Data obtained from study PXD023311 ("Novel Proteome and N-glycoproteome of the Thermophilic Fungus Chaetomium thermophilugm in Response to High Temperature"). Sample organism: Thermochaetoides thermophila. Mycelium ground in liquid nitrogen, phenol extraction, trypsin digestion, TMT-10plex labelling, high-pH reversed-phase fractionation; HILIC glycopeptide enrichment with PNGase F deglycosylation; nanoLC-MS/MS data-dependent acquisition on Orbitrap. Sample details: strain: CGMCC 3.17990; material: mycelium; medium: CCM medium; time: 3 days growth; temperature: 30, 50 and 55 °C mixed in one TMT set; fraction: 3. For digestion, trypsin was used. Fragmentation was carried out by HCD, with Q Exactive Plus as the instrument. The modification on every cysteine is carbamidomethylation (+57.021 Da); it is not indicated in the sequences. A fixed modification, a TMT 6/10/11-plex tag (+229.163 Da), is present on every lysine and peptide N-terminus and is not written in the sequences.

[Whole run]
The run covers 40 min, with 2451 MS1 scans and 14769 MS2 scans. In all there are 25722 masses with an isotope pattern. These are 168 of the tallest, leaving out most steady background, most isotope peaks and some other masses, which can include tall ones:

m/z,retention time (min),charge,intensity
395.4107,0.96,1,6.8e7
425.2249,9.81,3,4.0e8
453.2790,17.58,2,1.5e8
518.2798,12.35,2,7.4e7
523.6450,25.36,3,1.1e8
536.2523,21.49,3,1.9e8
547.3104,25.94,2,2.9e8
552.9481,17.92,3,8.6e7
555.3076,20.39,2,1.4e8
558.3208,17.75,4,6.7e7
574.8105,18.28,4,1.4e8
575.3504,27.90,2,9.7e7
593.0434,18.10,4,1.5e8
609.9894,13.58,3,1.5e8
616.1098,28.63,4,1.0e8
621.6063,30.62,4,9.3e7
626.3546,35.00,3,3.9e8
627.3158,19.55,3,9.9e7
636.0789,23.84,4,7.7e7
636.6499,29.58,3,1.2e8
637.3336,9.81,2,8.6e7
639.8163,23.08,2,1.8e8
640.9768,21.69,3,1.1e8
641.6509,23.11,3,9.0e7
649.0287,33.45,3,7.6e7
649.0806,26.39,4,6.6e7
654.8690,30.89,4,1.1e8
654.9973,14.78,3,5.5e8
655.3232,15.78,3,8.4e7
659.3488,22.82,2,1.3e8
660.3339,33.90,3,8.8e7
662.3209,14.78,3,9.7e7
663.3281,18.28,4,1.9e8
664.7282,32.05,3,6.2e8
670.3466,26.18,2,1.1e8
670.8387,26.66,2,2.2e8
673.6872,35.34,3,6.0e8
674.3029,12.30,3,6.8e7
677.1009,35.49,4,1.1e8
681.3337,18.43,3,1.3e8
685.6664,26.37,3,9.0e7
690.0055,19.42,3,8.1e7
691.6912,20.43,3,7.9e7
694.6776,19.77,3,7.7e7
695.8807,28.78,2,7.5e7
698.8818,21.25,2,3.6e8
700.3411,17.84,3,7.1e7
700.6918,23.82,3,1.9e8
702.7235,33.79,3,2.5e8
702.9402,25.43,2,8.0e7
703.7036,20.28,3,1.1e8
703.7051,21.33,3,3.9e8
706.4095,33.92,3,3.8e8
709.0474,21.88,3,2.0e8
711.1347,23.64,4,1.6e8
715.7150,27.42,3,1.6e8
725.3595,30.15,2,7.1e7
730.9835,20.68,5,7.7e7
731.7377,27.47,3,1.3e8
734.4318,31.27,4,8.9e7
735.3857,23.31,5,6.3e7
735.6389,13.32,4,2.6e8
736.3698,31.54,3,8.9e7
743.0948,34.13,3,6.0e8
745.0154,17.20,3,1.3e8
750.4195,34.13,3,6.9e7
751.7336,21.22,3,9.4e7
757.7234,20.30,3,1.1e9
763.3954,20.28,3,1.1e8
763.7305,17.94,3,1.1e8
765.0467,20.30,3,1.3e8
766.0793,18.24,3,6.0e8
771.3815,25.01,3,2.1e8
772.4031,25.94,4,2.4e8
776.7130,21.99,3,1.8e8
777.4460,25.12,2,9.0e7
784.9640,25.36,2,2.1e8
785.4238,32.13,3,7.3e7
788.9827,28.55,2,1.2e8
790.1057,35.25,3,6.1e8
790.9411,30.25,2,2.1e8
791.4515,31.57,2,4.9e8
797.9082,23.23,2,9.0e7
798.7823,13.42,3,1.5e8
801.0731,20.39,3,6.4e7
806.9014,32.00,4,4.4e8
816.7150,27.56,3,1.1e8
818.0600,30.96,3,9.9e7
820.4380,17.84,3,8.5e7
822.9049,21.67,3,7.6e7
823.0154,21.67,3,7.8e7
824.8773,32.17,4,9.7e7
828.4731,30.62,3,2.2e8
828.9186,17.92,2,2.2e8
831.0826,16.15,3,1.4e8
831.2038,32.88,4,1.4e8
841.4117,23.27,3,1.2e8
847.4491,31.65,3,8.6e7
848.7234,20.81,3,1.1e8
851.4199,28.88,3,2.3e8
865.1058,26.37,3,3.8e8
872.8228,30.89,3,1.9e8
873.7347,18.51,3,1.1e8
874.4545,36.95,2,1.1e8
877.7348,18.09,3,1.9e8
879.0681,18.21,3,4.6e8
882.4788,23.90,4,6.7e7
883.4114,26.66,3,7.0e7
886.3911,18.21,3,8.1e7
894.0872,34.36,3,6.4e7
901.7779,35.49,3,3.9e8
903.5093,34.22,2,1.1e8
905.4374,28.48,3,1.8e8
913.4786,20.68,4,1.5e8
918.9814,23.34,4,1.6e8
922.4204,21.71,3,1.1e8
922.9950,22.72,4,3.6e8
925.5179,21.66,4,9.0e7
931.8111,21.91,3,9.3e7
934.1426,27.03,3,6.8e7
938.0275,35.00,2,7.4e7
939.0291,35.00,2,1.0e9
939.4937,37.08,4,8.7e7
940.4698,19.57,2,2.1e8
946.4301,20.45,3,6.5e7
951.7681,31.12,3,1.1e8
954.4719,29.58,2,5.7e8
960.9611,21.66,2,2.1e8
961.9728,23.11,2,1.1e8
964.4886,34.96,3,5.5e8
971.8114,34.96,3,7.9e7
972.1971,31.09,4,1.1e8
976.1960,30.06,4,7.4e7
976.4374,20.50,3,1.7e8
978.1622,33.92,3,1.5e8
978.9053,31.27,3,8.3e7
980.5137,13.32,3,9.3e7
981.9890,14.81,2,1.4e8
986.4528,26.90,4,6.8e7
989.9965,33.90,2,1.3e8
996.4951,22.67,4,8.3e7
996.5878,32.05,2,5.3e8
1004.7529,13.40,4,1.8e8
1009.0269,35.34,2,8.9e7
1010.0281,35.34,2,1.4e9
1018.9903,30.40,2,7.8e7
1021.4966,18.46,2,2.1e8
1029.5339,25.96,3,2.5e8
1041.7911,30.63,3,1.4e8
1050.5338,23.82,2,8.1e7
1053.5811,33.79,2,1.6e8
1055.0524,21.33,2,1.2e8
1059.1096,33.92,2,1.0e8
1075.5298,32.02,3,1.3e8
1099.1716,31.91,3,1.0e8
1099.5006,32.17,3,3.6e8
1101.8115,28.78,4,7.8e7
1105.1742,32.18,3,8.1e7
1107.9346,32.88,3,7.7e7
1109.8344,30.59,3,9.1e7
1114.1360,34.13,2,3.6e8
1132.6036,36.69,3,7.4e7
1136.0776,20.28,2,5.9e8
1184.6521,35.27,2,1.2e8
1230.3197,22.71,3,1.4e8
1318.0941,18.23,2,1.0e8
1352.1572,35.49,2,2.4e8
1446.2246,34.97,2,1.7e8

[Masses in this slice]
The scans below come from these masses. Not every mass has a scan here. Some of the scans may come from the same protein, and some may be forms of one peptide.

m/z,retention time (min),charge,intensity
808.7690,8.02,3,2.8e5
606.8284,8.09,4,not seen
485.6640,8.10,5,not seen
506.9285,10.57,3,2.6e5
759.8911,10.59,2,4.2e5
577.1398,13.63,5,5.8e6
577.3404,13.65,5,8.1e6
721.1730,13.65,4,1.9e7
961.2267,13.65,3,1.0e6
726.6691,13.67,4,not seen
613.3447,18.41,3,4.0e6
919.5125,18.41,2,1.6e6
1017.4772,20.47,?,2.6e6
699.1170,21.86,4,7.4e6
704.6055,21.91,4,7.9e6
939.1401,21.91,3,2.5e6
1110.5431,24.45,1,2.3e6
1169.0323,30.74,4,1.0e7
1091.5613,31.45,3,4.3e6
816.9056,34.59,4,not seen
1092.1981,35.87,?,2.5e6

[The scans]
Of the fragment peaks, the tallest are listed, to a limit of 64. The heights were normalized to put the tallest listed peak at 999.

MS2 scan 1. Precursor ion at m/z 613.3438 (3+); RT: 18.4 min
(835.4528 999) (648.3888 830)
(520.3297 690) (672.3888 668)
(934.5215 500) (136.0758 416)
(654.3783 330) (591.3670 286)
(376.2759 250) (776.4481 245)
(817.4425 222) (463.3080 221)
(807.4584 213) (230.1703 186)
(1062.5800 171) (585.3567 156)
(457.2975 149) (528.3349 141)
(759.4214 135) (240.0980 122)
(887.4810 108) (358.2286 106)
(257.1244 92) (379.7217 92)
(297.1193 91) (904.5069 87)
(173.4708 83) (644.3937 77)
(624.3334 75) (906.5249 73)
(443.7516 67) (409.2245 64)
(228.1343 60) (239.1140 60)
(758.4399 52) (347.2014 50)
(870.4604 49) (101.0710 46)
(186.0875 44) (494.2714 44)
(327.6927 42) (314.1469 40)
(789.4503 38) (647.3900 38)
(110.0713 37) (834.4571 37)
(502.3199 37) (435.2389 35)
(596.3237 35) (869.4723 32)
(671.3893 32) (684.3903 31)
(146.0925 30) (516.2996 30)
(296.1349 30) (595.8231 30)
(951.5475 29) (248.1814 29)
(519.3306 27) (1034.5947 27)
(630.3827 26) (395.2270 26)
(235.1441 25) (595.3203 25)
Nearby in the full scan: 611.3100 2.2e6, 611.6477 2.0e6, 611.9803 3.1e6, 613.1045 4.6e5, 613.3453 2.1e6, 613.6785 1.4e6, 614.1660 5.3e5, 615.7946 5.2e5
Best hit: QVAGSYVQQGAGSK [0.99]
Source protein: Rab GDP dissociation inhibitor (CTHT_0029670, G0S8F2, Chaetomium thermophilum)
Ions assigned: 835.4528 b6 | 648.3888 y5 | 520.3297 y3 | 672.3888 b5 | 934.5215 b7 | 136.0758 imm. Y | 654.3783 b5-H2O | 591.3670 y4 | 376.2759 y1 | 776.4481 y6 | 817.4425 b6-H2O | 463.3080 y2 | 807.4584 a6 | 230.1703 tag ion | 1062.5800 b8 | 585.3567 b4 | 457.2975 b2 | 528.3349 b3 | 759.4214 y6-NH3 | 887.4810 y7-NH3 | 358.2286 b1 | 257.1244 int. QQ | 379.7217 y6-H2O++ | 904.5069 y7 | 644.3937 a5 | 906.5249 a7 | 443.7516 y7-H2O++ | 228.1343 int. VQ | 758.4399 y6-H2O | 101.0710 imm. Q | 186.0875 int. QG | 494.2714 y13+++ | 314.1469 int. QQG | 502.3199 y3-H2O | 630.3827 y5-H2O

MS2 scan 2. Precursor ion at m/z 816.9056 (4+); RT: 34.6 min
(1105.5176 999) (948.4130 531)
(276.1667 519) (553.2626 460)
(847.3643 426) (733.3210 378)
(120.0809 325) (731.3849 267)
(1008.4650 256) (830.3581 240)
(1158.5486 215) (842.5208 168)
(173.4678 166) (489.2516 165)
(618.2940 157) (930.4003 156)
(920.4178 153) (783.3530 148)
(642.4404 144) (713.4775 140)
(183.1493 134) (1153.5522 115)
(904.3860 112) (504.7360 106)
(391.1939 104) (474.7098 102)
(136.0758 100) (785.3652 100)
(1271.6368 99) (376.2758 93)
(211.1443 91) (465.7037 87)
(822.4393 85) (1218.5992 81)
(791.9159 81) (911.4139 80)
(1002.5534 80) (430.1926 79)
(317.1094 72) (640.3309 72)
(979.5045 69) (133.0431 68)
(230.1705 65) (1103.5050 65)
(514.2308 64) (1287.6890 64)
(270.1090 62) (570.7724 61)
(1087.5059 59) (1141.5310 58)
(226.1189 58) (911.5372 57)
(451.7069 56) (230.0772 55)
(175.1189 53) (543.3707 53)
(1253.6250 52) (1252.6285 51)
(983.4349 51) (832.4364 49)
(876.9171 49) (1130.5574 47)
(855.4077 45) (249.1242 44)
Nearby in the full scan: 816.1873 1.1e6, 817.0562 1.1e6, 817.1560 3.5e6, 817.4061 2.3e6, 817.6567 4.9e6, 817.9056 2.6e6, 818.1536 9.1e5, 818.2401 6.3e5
Best hit: GSDEDNTPILSNDVTFLLPPQ[Deamidated]GFANDTR picked at isotope +1 [0.50]; alternatively GSDEDNTPILSN[Deamidated]DVTFLLPPQGFANDTR picked at isotope +1 [0.20]; alternatively GSDEDNTPILSN[Deamidated]DVTFLLPPQGFAN[Deamidated]DTR [0.15]
Source protein: Serine-type endopeptidase-like protein (CTHT_0039850, G0S8P3, Chaetomium thermophilum)
Ions assigned for the leading candidate: 948.4130 b7 | 276.1667 y2 | 847.3643 b6 | 733.3210 b5 | 120.0809 imm. F | 1158.5486 b9 | 489.2516 b3 | 618.2940 b4 | 930.4003 b7-H2O | 920.4178 a7 | 391.1939 y3 | 1271.6368 b10 | 430.1926 int. LSND | 317.1094 int. SND | 640.3309 int. PILSND | 230.1705 tag ion | 1103.5050 y10 | 1141.5310 b9-NH3 | 175.1189 y1 | 1253.6250 b10-H2O | 1130.5574 a9

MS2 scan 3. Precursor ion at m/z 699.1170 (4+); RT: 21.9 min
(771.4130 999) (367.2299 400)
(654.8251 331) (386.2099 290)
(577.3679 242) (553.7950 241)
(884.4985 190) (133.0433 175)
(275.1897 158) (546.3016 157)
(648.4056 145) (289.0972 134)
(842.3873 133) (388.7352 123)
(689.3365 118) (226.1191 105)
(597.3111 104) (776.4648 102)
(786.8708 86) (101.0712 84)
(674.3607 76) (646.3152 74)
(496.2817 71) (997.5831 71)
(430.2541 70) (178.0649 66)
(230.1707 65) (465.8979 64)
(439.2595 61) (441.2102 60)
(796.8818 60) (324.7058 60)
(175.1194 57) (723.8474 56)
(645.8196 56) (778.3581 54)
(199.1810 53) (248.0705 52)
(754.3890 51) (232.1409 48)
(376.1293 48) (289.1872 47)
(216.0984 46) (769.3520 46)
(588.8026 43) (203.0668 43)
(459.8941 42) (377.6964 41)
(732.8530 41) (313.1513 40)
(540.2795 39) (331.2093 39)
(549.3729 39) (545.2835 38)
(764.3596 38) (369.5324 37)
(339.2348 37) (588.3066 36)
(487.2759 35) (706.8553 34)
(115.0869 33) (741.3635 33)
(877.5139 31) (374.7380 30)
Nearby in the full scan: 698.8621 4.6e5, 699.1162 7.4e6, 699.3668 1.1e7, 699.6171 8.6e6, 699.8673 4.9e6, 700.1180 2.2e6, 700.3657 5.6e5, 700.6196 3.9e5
Best hit: HPIAQTNDSDSCQIIIPQSQVGR [0.90]
Source protein: Rab GDP dissociation inhibitor (CTHT_0029670, G0S8F2, Chaetomium thermophilum)
Ions assigned: 771.4130 y7 | 367.2299 b1 | 654.8251 b10++ | 386.2099 y7++ | 577.3679 b3 | 553.7950 b8++ | 884.4985 y8 | 133.0433 imm. C(cam) | 546.3016 y5 | 648.4056 b4 | 289.0972 int. CQ | 842.3873 b13++ | 388.7352 b5++ | 689.3365 b11-H2O++ | 226.1191 int. PQ | 597.3111 b9++ | 776.4648 b5 | 101.0712 imm. Q | 674.3607 y6 | 646.3152 b10-NH3++ | 496.2817 b7++ | 997.5831 y9 | 430.2541 b6-H2O++ | 230.1707 tag ion | 439.2595 b6++ | 441.2102 int. PQSQ | 324.7058 b4++ | 175.1194 y1 | 645.8196 b10-H2O++ | 778.3581 b12++ | 248.0705 int. SC | 754.3890 y7-NH3 | 232.1409 y2 | 376.1293 int. SCQ | 289.1872 b3++ | 216.0984 int. TN | 769.3520 b12-H2O++ | 588.8026 b9-NH3++ | 203.0668 int. DS | 377.6964 y7-NH3++ | 313.1513 int. PQS | 540.2795 int. PQSQV | 331.2093 y3 | 549.3729 a3 | 545.2835 b8-NH3++ | 339.2348 a1 | 588.3066 b9-H2O++ | 487.2759 b7-H2O++ | 877.5139 b6

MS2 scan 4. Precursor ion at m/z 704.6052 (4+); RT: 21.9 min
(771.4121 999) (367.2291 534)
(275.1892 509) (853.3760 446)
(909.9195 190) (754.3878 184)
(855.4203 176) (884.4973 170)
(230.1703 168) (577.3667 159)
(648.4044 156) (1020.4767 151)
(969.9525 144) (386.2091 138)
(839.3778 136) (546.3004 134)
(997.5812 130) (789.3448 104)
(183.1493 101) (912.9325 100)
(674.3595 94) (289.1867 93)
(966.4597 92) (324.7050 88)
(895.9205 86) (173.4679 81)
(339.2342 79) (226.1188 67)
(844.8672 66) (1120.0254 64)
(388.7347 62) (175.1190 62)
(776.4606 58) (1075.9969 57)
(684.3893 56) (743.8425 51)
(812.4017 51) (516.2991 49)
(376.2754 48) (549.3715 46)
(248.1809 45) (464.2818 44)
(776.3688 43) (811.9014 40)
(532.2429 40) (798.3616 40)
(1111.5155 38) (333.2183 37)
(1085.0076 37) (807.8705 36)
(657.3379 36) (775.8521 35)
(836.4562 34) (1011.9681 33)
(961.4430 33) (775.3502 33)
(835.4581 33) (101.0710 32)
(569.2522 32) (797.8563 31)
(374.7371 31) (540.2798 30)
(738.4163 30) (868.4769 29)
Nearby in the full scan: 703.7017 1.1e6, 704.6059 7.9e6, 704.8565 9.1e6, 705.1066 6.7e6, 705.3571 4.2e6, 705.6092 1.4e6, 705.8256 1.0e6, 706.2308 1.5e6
Against scan 3, this peptide measures about 21.95 Da heavier. The peaks in common include scan 3's b5++, y1, y5, y6, y7, y7++, y8 and y9. Moved by the same mass, divided by the ion's charge: that scan's b12++ to 789.3448, b13++ to 853.3760.
Best hit: HPIAQTNDSDSCQIIIPQSQVGR plus a sodium ion in place of a proton (+21.982 Da), site not determined [0.90]
Source protein: Rab GDP dissociation inhibitor (CTHT_0029670, G0S8F2, Chaetomium thermophilum)
Ions assigned: 771.4121 y7 | 367.2291 b1 | 853.3760 b13++ | 909.9195 b14++ | 754.3878 y7-NH3 | 855.4203 y15++ | 884.4973 y8 | 230.1703 tag ion | 577.3667 b3 | 648.4044 b4 | 1020.4767 y18++ | 969.9525 y17++ | 386.2091 y7++ | 546.3004 y5 | 997.5812 y9 | 789.3448 b12++ | 912.9325 y16++ | 674.3595 y6 | 289.1867 b3++ | 966.4597 b15++ | 324.7050 b4++ | 339.2342 a1 | 226.1188 int. PQ | 844.8672 b13-NH3++ | 1120.0254 y20++ | 388.7347 b5++ | 175.1190 y1 | 776.4606 b5 | 1075.9969 y19-NH3++ | 812.4017 y14++ isotope | 549.3715 a3 | 464.2818 b2 | 811.9014 y14++ | 1111.5155 y20-NH3++ | 657.3379 y6-NH3 | 1011.9681 y18-NH3++ | 961.4430 y17-NH3++ | 101.0710 imm. Q | 540.2798 int. PQSQV

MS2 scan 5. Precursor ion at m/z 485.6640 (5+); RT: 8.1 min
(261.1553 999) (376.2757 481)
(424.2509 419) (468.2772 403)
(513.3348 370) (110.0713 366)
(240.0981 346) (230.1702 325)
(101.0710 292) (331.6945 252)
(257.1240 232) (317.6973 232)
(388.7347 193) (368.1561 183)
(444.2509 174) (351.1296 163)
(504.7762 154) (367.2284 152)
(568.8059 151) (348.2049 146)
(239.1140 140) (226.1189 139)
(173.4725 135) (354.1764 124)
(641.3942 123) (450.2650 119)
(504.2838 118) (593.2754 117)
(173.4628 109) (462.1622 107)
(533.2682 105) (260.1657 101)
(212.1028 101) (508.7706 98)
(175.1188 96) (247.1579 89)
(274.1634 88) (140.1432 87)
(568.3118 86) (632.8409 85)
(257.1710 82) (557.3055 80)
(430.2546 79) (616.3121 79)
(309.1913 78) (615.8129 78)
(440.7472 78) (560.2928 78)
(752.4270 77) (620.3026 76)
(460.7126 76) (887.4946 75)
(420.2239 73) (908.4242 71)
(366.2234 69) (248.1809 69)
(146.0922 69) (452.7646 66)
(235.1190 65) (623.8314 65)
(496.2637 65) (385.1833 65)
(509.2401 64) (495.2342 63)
Best hit: HTPPPQQQQQQQQQHK [0.90]
Source protein: non-specific serine/threonine protein kinase (CTHT_0007100, G0RYL3, Chaetomium thermophilum)
Ions assigned: 376.2757 y1 | 468.2772 b2 | 513.3348 y2 | 110.0713 imm. H | 230.1702 tag ion | 101.0710 imm. Q | 331.6945 b4++ | 444.2509 b6++ | 504.7762 y6-NH3++ | 367.2284 b1 | 568.8059 y7-NH3++ | 354.1764 int. PQQ | 641.3942 y3 | 450.2650 b2-H2O | 274.1634 b3-H2O++ | 257.1710 y2++ | 440.7472 y5-NH3++ | 752.4270 y4-NH3 | 887.4946 b6 | 420.2239 int. PPPQ | 385.1833 int. QQQ

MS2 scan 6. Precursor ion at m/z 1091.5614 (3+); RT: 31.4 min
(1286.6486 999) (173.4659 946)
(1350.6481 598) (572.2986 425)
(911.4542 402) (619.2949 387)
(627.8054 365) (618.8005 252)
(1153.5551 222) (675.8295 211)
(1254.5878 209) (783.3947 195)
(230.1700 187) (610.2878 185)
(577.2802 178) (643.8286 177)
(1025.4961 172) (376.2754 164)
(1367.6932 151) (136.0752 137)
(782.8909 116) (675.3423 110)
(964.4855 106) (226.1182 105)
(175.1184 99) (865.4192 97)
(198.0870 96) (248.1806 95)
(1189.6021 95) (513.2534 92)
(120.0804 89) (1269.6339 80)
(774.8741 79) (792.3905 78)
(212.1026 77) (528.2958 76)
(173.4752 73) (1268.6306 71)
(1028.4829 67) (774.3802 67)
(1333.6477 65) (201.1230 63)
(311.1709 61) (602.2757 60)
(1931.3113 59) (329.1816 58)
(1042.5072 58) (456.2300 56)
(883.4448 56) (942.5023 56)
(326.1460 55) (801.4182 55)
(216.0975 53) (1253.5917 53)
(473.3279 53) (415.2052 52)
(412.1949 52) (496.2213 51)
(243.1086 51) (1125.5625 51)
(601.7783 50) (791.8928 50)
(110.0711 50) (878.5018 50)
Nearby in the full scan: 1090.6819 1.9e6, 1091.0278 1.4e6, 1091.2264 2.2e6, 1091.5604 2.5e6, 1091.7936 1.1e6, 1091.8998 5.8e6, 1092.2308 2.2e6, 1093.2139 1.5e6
Best hit: NNNPNQNQTLQSILIPPQYGGLSM[Oxidation]TQR picked at isotope +1 [0.90]
Source protein: ubiquitinyl hydrolase 1 (CTHT_0061210, G0SF90, Chaetomium thermophilum)
Ions assigned: 1286.6486 y12-CH4SO | 1350.6481 y12 | 572.2986 b3 | 911.4542 b6 | 1153.5551 b8 | 675.8295 y12++ | 1254.5878 y11 isotope | 783.3947 b5 | 230.1700 tag ion | 643.8286 y12-CH4SO++ | 1025.4961 b7 | 1367.6932 b10 | 136.0752 imm. Y | 964.4855 y9-CH4SO | 175.1184 y1 | 865.4192 y8 | 1189.6021 y11-CH4SO | 1028.4829 y9 | 311.1709 int. LQS-H2O | 329.1816 int. LQS | 326.1460 int. NNP | 801.4182 y8-CH4SO | 1253.5917 y11 | 1125.5625 a8

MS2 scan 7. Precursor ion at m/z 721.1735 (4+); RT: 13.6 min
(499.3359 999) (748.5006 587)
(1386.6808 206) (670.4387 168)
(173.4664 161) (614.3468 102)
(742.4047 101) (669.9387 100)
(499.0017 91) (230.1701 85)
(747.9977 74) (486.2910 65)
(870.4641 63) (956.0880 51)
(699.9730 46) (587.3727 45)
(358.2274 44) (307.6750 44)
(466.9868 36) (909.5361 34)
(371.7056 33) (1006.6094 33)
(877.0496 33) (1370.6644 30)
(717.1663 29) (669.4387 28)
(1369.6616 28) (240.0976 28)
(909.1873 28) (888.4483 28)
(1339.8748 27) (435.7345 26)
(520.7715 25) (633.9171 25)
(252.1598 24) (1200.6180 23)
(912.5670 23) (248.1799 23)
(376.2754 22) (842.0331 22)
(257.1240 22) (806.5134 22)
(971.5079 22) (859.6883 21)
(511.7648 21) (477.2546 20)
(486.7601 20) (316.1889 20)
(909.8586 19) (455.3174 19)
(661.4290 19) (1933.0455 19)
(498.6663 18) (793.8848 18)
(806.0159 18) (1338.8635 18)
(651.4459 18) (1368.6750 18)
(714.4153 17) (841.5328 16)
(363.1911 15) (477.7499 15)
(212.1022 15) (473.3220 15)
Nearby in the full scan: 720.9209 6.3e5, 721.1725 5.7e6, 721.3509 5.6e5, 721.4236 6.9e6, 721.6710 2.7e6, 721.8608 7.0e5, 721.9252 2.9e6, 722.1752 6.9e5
Best hit: QQQQQTSAAADPPKKPNK [0.99]
Source protein: Uncharacterized protein (CTHT_0000880, G0RYX1, Chaetomium thermophilum)
Ions assigned: 499.3359 y7+++ | 748.5006 y7++ | 1386.6808 b11 | 614.3468 b3 | 742.4047 b4 | 230.1701 tag ion | 486.2910 b2 | 870.4641 b5 | 956.0880 y12++ | 699.9730 y6++ | 587.3727 y3 | 358.2274 b1 | 466.9868 y6+++ | 1006.6094 y13++ | 877.0496 y10++ | 1370.6644 b11-NH3 isotope | 1369.6616 b11-NH3 | 1200.6180 b9 | 912.5670 y11++ | 376.2754 y1 | 842.0331 y9++ isotope | 257.1240 int. QQ | 806.5134 y8++ isotope | 971.5079 b6 | 455.3174 int. PK | 806.0159 y8++ | 651.4459 y5++ | 1368.6750 b11-H2O | 841.5328 y9++ | 212.1022 int. PN

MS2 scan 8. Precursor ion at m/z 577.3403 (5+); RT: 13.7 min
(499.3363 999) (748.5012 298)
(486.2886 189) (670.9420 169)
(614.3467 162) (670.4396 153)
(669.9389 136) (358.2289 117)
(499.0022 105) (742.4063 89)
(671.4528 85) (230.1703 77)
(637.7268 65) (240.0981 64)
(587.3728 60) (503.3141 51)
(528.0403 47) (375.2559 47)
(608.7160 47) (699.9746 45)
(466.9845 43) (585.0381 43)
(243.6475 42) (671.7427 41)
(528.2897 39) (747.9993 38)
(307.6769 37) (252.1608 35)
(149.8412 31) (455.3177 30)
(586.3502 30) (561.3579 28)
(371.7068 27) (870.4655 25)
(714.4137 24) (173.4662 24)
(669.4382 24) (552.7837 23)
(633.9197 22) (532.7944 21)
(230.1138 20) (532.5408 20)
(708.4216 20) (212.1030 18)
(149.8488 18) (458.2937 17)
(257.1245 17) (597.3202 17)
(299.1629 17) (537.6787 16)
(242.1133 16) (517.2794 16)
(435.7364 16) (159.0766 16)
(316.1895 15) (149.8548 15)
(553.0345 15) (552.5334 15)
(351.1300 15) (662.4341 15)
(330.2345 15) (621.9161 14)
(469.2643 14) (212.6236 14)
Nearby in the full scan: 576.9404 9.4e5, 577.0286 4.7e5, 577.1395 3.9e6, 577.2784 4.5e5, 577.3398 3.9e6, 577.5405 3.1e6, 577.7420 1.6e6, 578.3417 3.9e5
Best hit: QQQQQTSAAADPPKKPNK picked at isotope +1 [0.99]
Source protein: Uncharacterized protein (CTHT_0000880, G0RYX1, Chaetomium thermophilum)
Ions assigned: 499.3363 y7+++ | 748.5012 y7++ | 486.2886 b2 | 614.3467 b3 | 358.2289 b1 | 742.4063 b4 | 230.1703 tag ion | 637.7268 y12+++ | 587.3728 y3 | 608.7160 y11+++ | 699.9746 y6++ | 466.9845 y6+++ | 585.0381 y10+++ | 455.3177 int. PK | 586.3502 a3 | 561.3579 y9+++ | 870.4655 b5 | 714.4137 a4 | 230.1138 int. QT | 212.1030 int. PN | 458.2937 a2 | 257.1245 int. QQ | 597.3202 b3-NH3 | 537.6787 y8+++ | 159.0766 int. SA | 330.2345 a1 | 469.2643 b2-NH3

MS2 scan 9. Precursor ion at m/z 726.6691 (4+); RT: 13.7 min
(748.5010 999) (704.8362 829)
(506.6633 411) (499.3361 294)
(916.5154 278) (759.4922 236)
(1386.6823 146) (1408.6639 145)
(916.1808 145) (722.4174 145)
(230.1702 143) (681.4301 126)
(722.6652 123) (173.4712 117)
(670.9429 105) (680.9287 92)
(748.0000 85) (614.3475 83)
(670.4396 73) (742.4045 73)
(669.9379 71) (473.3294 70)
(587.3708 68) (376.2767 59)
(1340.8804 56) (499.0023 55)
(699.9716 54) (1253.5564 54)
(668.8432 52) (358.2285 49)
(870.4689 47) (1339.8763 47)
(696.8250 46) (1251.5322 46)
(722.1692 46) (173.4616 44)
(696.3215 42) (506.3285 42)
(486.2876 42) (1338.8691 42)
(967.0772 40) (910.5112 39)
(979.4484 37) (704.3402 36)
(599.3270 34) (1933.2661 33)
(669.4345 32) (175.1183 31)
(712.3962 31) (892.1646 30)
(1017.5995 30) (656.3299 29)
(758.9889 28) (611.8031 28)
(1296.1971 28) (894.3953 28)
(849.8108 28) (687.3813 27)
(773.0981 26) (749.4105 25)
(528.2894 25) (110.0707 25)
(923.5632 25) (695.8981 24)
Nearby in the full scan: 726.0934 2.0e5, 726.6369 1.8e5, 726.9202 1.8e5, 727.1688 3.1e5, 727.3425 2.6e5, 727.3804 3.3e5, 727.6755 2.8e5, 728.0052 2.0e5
Compared with scan 7, the neutral mass is about 21.98 Da heavier. Recurring here: scan 7's b3, b4, b5, y1, y3, y6++, y7++ and y7+++. Moved by the same mass, divided by the ion's charge: scan 7's b11 to 1408.6639, y11++ to 923.5632, y12++ to 967.0772, y13++ to 1017.5995.
Best hit: QQQQQTSAAADPPKKPNK with a sodium ion in place of a proton (+21.982 Da) (unlocalised) [0.90]
Source protein: Uncharacterized protein (CTHT_0000880, G0RYX1, Chaetomium thermophilum)
Ions assigned: 748.5010 y7++ | 499.3361 y7+++ | 1408.6639 b11 | 722.4174 prec-NH3++++ | 230.1702 tag ion | 722.6652 prec-NH3++++ isotope | 614.3475 b3 | 742.4045 b4 | 587.3708 y3 | 376.2767 y1 | 699.9716 y6++ | 358.2285 b1 | 870.4689 b5 | 722.1692 prec-H2O++++ | 486.2876 b2 | 967.0772 y12++ | 1017.5995 y13++ | 773.0981 b15+++ | 923.5632 y11++

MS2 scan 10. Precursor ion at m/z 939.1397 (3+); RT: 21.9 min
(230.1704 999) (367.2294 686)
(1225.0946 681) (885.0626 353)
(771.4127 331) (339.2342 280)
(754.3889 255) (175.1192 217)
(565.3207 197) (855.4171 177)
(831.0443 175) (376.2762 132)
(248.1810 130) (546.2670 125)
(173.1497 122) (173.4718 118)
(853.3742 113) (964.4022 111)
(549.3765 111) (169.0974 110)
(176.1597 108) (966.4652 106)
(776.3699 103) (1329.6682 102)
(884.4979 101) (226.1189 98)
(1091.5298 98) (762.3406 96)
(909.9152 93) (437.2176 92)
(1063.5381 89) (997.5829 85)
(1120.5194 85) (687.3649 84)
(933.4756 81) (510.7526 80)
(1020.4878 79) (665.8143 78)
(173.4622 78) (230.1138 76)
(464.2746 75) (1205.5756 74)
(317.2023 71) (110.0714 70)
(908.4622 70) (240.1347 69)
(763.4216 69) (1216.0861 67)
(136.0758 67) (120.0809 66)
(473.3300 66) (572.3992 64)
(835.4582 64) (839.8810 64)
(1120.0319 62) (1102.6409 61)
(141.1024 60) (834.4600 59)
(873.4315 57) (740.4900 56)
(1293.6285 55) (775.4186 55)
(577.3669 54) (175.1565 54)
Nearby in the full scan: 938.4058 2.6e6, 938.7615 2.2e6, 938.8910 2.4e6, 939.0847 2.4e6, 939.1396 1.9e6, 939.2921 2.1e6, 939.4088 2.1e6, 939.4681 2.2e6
Same neutral mass as scan 4, at another charge and at about the same time. The peaks in common include that scan's b15++, y1, y7, y8, y9, y15++, y18++ and y20++.
Best hit: HPIAQTNDSDSCQIIIPQSQVGR with a sodium ion in place of a proton (+21.982 Da); the site is not settled [0.90]
Source protein: Rab GDP dissociation inhibitor (CTHT_0029670, G0S8F2, Chaetomium thermophilum)
Ions assigned: 230.1704 tag ion | 367.2294 b1 | 1225.0946 y22++ | 771.4127 y7 | 339.2342 a1 | 754.3889 y7-NH3 | 175.1192 y1 | 855.4171 y15++ | 853.3742 b13++ | 549.3765 a3 | 966.4652 b15++ | 884.4979 y8 | 226.1189 int. PQ | 909.9152 b14++ | 997.5829 y9 | 1020.4878 y18++ | 665.8143 b10++ | 230.1138 int. QT | 110.0714 imm. H | 1216.0861 y22-H2O++ | 1120.0319 y20++ | 577.3669 b3

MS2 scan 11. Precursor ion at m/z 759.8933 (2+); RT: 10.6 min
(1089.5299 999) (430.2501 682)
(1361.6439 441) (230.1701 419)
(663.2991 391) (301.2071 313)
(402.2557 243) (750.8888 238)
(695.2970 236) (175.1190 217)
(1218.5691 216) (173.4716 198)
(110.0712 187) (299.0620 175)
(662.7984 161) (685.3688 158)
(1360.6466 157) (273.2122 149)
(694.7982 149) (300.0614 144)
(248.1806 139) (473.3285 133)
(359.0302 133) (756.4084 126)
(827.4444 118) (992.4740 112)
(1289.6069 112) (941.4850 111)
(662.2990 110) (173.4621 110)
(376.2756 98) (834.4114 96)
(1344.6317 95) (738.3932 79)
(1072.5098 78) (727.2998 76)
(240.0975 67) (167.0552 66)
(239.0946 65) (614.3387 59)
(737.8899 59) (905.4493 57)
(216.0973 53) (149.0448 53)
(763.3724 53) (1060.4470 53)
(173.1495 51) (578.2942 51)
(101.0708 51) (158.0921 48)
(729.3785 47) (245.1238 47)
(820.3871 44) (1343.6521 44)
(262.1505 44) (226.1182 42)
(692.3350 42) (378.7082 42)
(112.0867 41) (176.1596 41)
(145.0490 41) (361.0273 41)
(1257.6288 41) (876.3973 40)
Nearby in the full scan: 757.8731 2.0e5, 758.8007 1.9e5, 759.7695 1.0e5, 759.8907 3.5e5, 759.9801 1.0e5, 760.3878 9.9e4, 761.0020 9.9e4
Best hit: AEPSAAANTSQSR [0.99]
Source protein: Uncharacterized protein (CTHT_0060050, G0SEX6, Chaetomium thermophilum)
Ions assigned: 1089.5299 y11 | 430.2501 b2 | 230.1701 tag ion | 301.2071 b1 | 402.2557 a2 | 750.8888 prec-H2O++ | 175.1190 y1 | 1218.5691 y12 | 685.3688 b5 | 273.2122 a1 | 756.4084 b6 | 827.4444 b7 | 992.4740 y10 | 941.4850 b8 | 834.4114 y8 | 738.3932 b6-H2O | 1072.5098 y11-NH3 | 614.3387 b4 | 905.4493 y9 | 216.0973 int. NT | 763.3724 y7 | 578.2942 y5 | 101.0708 imm. Q | 158.0921 y1-NH3 | 245.1238 y2-NH3 | 262.1505 y2 | 692.3350 y6 | 112.0867 imm. R-NH3 | 1257.6288 b11

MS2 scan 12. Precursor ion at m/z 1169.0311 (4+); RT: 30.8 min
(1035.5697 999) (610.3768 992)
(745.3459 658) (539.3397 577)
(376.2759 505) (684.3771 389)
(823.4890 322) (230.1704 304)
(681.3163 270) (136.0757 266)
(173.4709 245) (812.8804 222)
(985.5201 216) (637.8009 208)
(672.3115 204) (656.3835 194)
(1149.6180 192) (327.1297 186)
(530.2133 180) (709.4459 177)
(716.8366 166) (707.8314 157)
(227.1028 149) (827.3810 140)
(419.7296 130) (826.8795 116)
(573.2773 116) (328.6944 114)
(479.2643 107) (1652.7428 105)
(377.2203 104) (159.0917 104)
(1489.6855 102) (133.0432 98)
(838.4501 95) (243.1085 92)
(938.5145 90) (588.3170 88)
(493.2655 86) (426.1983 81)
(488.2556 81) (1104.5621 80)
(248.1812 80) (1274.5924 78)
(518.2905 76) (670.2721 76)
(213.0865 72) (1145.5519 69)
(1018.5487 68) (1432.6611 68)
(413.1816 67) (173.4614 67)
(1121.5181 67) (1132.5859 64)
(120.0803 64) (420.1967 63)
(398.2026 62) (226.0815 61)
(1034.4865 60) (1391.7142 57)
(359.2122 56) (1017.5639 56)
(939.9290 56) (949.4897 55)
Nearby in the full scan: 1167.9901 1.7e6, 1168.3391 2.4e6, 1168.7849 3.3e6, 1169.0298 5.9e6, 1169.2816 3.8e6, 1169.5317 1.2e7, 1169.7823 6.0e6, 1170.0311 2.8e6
Best hit: Q[Deamidated]PVCCSEGVLPDLRPQPN[Deamidated]TDGTCFTYTVQSGDYCYK [0.35]; alternatively Q[Deamidated]PVCCSEGVLPDLRPQ[Deamidated]PNTDGTCFTYTVQSGDYCYK [0.10]; alternatively Q[Deamidated]PVCCSEGVLPDLRPQPNTDGTCFTYTVQ[Deamidated]SGDYCYK [0.10]
The fragments leave the site open.
Source protein: chitinase (CTHT_0037570, G0S7Z7, Chaetomium thermophilum), if the peptide is right
Ions assigned for the leading candidate: 539.3397 y2 | 376.2759 y1 | 230.1704 tag ion | 136.0757 imm. Y | 716.8366 y10-NH3++ | 133.0432 imm. C(cam) | 1432.6611 y10-NH3 | 1121.5181 y7 | 120.0803 imm. F | 1034.4865 y6 | 359.2122 b1

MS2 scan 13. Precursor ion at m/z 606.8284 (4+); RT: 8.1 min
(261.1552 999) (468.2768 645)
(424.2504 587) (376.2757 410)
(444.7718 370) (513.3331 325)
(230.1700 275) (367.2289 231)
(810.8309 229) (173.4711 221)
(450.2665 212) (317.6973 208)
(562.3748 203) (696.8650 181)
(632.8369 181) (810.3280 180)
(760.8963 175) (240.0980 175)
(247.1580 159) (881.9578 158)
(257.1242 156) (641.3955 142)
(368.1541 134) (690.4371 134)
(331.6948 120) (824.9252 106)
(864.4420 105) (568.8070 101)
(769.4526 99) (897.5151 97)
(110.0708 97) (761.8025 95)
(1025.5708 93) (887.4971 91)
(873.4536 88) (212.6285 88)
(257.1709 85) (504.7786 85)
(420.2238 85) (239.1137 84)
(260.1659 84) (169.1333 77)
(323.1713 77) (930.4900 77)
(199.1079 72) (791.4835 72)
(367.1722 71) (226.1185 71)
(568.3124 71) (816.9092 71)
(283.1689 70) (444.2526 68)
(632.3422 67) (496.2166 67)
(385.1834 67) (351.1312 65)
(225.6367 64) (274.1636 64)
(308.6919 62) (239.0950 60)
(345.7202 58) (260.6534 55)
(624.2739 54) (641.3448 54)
The same neutral mass as scan 5, in a different charge state and at about the same time. The peaks in common include scan 5's b2, b4++, b6, b6++, y1, y2, y2++ and y3.
Best hit: HTPPPQQQQQQQQQHK [0.99]
Source protein: non-specific serine/threonine protein kinase (CTHT_0007100, G0RYL3, Chaetomium thermophilum)
Ions assigned: 468.2768 b2 | 376.2757 y1 | 513.3331 y2 | 230.1700 tag ion | 367.2289 b1 | 450.2665 b2-H2O | 696.8650 y9-NH3++ | 632.8369 y8-NH3++ | 760.8963 y10-NH3++ | 881.9578 y12++ | 257.1242 int. QQ | 641.3955 y3 | 331.6948 b4++ | 824.9252 y11-NH3++ | 568.8070 y7-NH3++ | 769.4526 y4 | 897.5151 y5 | 110.0708 imm. H | 1025.5708 y6 | 887.4971 b6 | 873.4536 y12-NH3++ | 257.1709 y2++ | 504.7786 y6-NH3++ | 420.2238 int. PPPQ | 323.1713 int. PPQ | 930.4900 y13++ | 199.1079 int. TP | 226.1185 int. PQ | 283.1689 b3++ | 444.2526 b6++ | 385.1834 int. QQQ | 225.6367 b2-H2O++ | 274.1636 b3-H2O++ | 641.3448 y8++

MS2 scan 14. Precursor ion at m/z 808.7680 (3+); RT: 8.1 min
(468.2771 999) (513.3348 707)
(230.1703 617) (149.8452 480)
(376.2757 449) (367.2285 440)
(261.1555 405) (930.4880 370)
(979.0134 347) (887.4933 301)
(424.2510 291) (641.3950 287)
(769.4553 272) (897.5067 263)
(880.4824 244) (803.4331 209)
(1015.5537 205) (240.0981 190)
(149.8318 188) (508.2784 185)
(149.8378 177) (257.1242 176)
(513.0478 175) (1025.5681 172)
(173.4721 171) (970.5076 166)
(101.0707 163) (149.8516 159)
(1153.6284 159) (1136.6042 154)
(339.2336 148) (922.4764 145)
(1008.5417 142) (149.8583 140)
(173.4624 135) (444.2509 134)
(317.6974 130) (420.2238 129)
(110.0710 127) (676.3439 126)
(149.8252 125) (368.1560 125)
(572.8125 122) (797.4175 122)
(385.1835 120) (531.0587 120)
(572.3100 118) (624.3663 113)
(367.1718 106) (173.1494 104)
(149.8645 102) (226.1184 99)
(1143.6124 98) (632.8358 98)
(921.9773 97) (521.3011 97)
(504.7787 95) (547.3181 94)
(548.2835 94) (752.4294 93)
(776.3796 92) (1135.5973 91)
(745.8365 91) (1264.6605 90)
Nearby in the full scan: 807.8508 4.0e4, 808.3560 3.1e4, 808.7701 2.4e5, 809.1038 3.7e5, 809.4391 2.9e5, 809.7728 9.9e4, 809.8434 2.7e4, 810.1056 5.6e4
Same neutral mass as scan 5, at another charge and at about the same time. The peaks in common include scan 5's b1, b2, b6, b6++, y1, y2 and y3.
Best hit: HTPPPQQQQQQQQQHK [0.99]
Source protein: non-specific serine/threonine protein kinase (CTHT_0007100, G0RYL3, Chaetomium thermophilum)
Ions assigned: 468.2771 b2 | 513.3348 y2 | 230.1703 tag ion | 376.2757 y1 | 367.2285 b1 | 930.4880 y13++ | 979.0134 y14++ | 887.4933 b6 | 641.3950 y3 | 769.4553 y4 | 897.5067 y5 | 880.4824 y5-NH3 | 1015.5537 b7 | 508.2784 b7++ | 257.1242 int. QQ | 1025.5681 y6 | 970.5076 y14-NH3++ | 101.0707 imm. Q | 1153.6284 y7 | 1136.6042 y7-NH3 | 339.2336 a1 | 922.4764 y13-NH3++ isotope | 1008.5417 y6-NH3 | 444.2509 b6++ | 420.2238 int. PPPQ | 110.0710 imm. H | 676.3439 int. PPPQQQ | 572.8125 b8++ isotope | 385.1835 int. QQQ | 572.3100 b8++ | 624.3663 y3-NH3 | 226.1184 int. PQ | 1143.6124 b8 | 632.8358 y8-NH3++ | 921.9773 y13-NH3++ | 504.7787 y6-NH3++ | 547.3181 b3-H2O | 548.2835 int. PPPQQ | 752.4294 y4-NH3 | 1264.6605 y8-NH3

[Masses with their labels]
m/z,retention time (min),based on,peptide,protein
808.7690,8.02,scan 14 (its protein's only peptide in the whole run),HTPPPQQQQQQQQQHK,non-specific serine/threonine protein kinase (G0RYL3) (rests on one peptide)
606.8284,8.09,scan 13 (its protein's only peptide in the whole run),HTPPPQQQQQQQQQHK,non-specific serine/threonine protein kinase (G0RYL3) (rests on one peptide)
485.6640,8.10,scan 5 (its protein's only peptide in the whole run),HTPPPQQQQQQQQQHK,non-specific serine/threonine protein kinase (G0RYL3) (rests on one peptide)
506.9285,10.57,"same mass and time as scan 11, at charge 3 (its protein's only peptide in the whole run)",AEPSAAANTSQSR,Uncharacterized protein (G0SEX6) (rests on one peptide)
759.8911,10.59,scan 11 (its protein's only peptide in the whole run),AEPSAAANTSQSR,Uncharacterized protein (G0SEX6) (rests on one peptide)
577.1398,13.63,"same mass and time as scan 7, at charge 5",QQQQQTSAAADPPKKPNK,Uncharacterized protein (G0RYX1)
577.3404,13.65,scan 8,QQQQQTSAAADPPKKPNK picked at isotope +1,Uncharacterized protein (G0RYX1)
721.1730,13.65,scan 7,QQQQQTSAAADPPKKPNK,Uncharacterized protein (G0RYX1)
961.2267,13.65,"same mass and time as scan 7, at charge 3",QQQQQTSAAADPPKKPNK,Uncharacterized protein (G0RYX1)
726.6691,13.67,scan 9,"QQQQQTSAAADPPKKPNK, carrying a sodium ion in place of a proton (+21.982 Da) at an undetermined site",Uncharacterized protein (G0RYX1)
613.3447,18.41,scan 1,QVAGSYVQQGAGSK,Rab GDP dissociation inhibitor (G0S8F2)
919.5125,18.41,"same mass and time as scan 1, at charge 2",QVAGSYVQQGAGSK,Rab GDP dissociation inhibitor (G0S8F2)
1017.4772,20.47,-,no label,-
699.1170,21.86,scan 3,HPIAQTNDSDSCQIIIPQSQVGR,Rab GDP dissociation inhibitor (G0S8F2)
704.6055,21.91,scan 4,HPIAQTNDSDSCQIIIPQSQVGR with a sodium ion in place of a proton (+21.982 Da); the site is not settled,Rab GDP dissociation inhibitor (G0S8F2)
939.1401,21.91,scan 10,HPIAQTNDSDSCQIIIPQSQVGR + a sodium ion in place of a proton (+21.982 Da) (site open),Rab GDP dissociation inhibitor (G0S8F2)
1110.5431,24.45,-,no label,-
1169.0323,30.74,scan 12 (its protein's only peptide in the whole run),Q[Deamidated]PVCCSEGVLPDLRPQPN[Deamidated]TDGTCFTYTVQSGDYCYK (only a guess),"chitinase (G0S7Z7), if the peptide is right (rests on one peptide)"
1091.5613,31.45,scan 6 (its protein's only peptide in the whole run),NNNPNQNQTLQSILIPPQYGGLSM[Oxidation]TQR picked at isotope +1,ubiquitinyl hydrolase 1 (G0SF90) (rests on one peptide)
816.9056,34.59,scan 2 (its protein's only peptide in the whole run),GSDEDNTPILSNDVTFLLPPQ[Deamidated]GFANDTR picked at isotope +1 (modification uncertain),Serine-type endopeptidase-like protein (G0S8P3) (rests on one peptide)
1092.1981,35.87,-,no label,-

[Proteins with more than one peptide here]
- Scans 1, 3, 4 and 10: 2 peptides of Rab GDP dissociation inhibitor (CTHT_0029670, G0S8F2, Chaetomium thermophilum). These scans cover residues 110-123 and 326-348 of its 465 residues.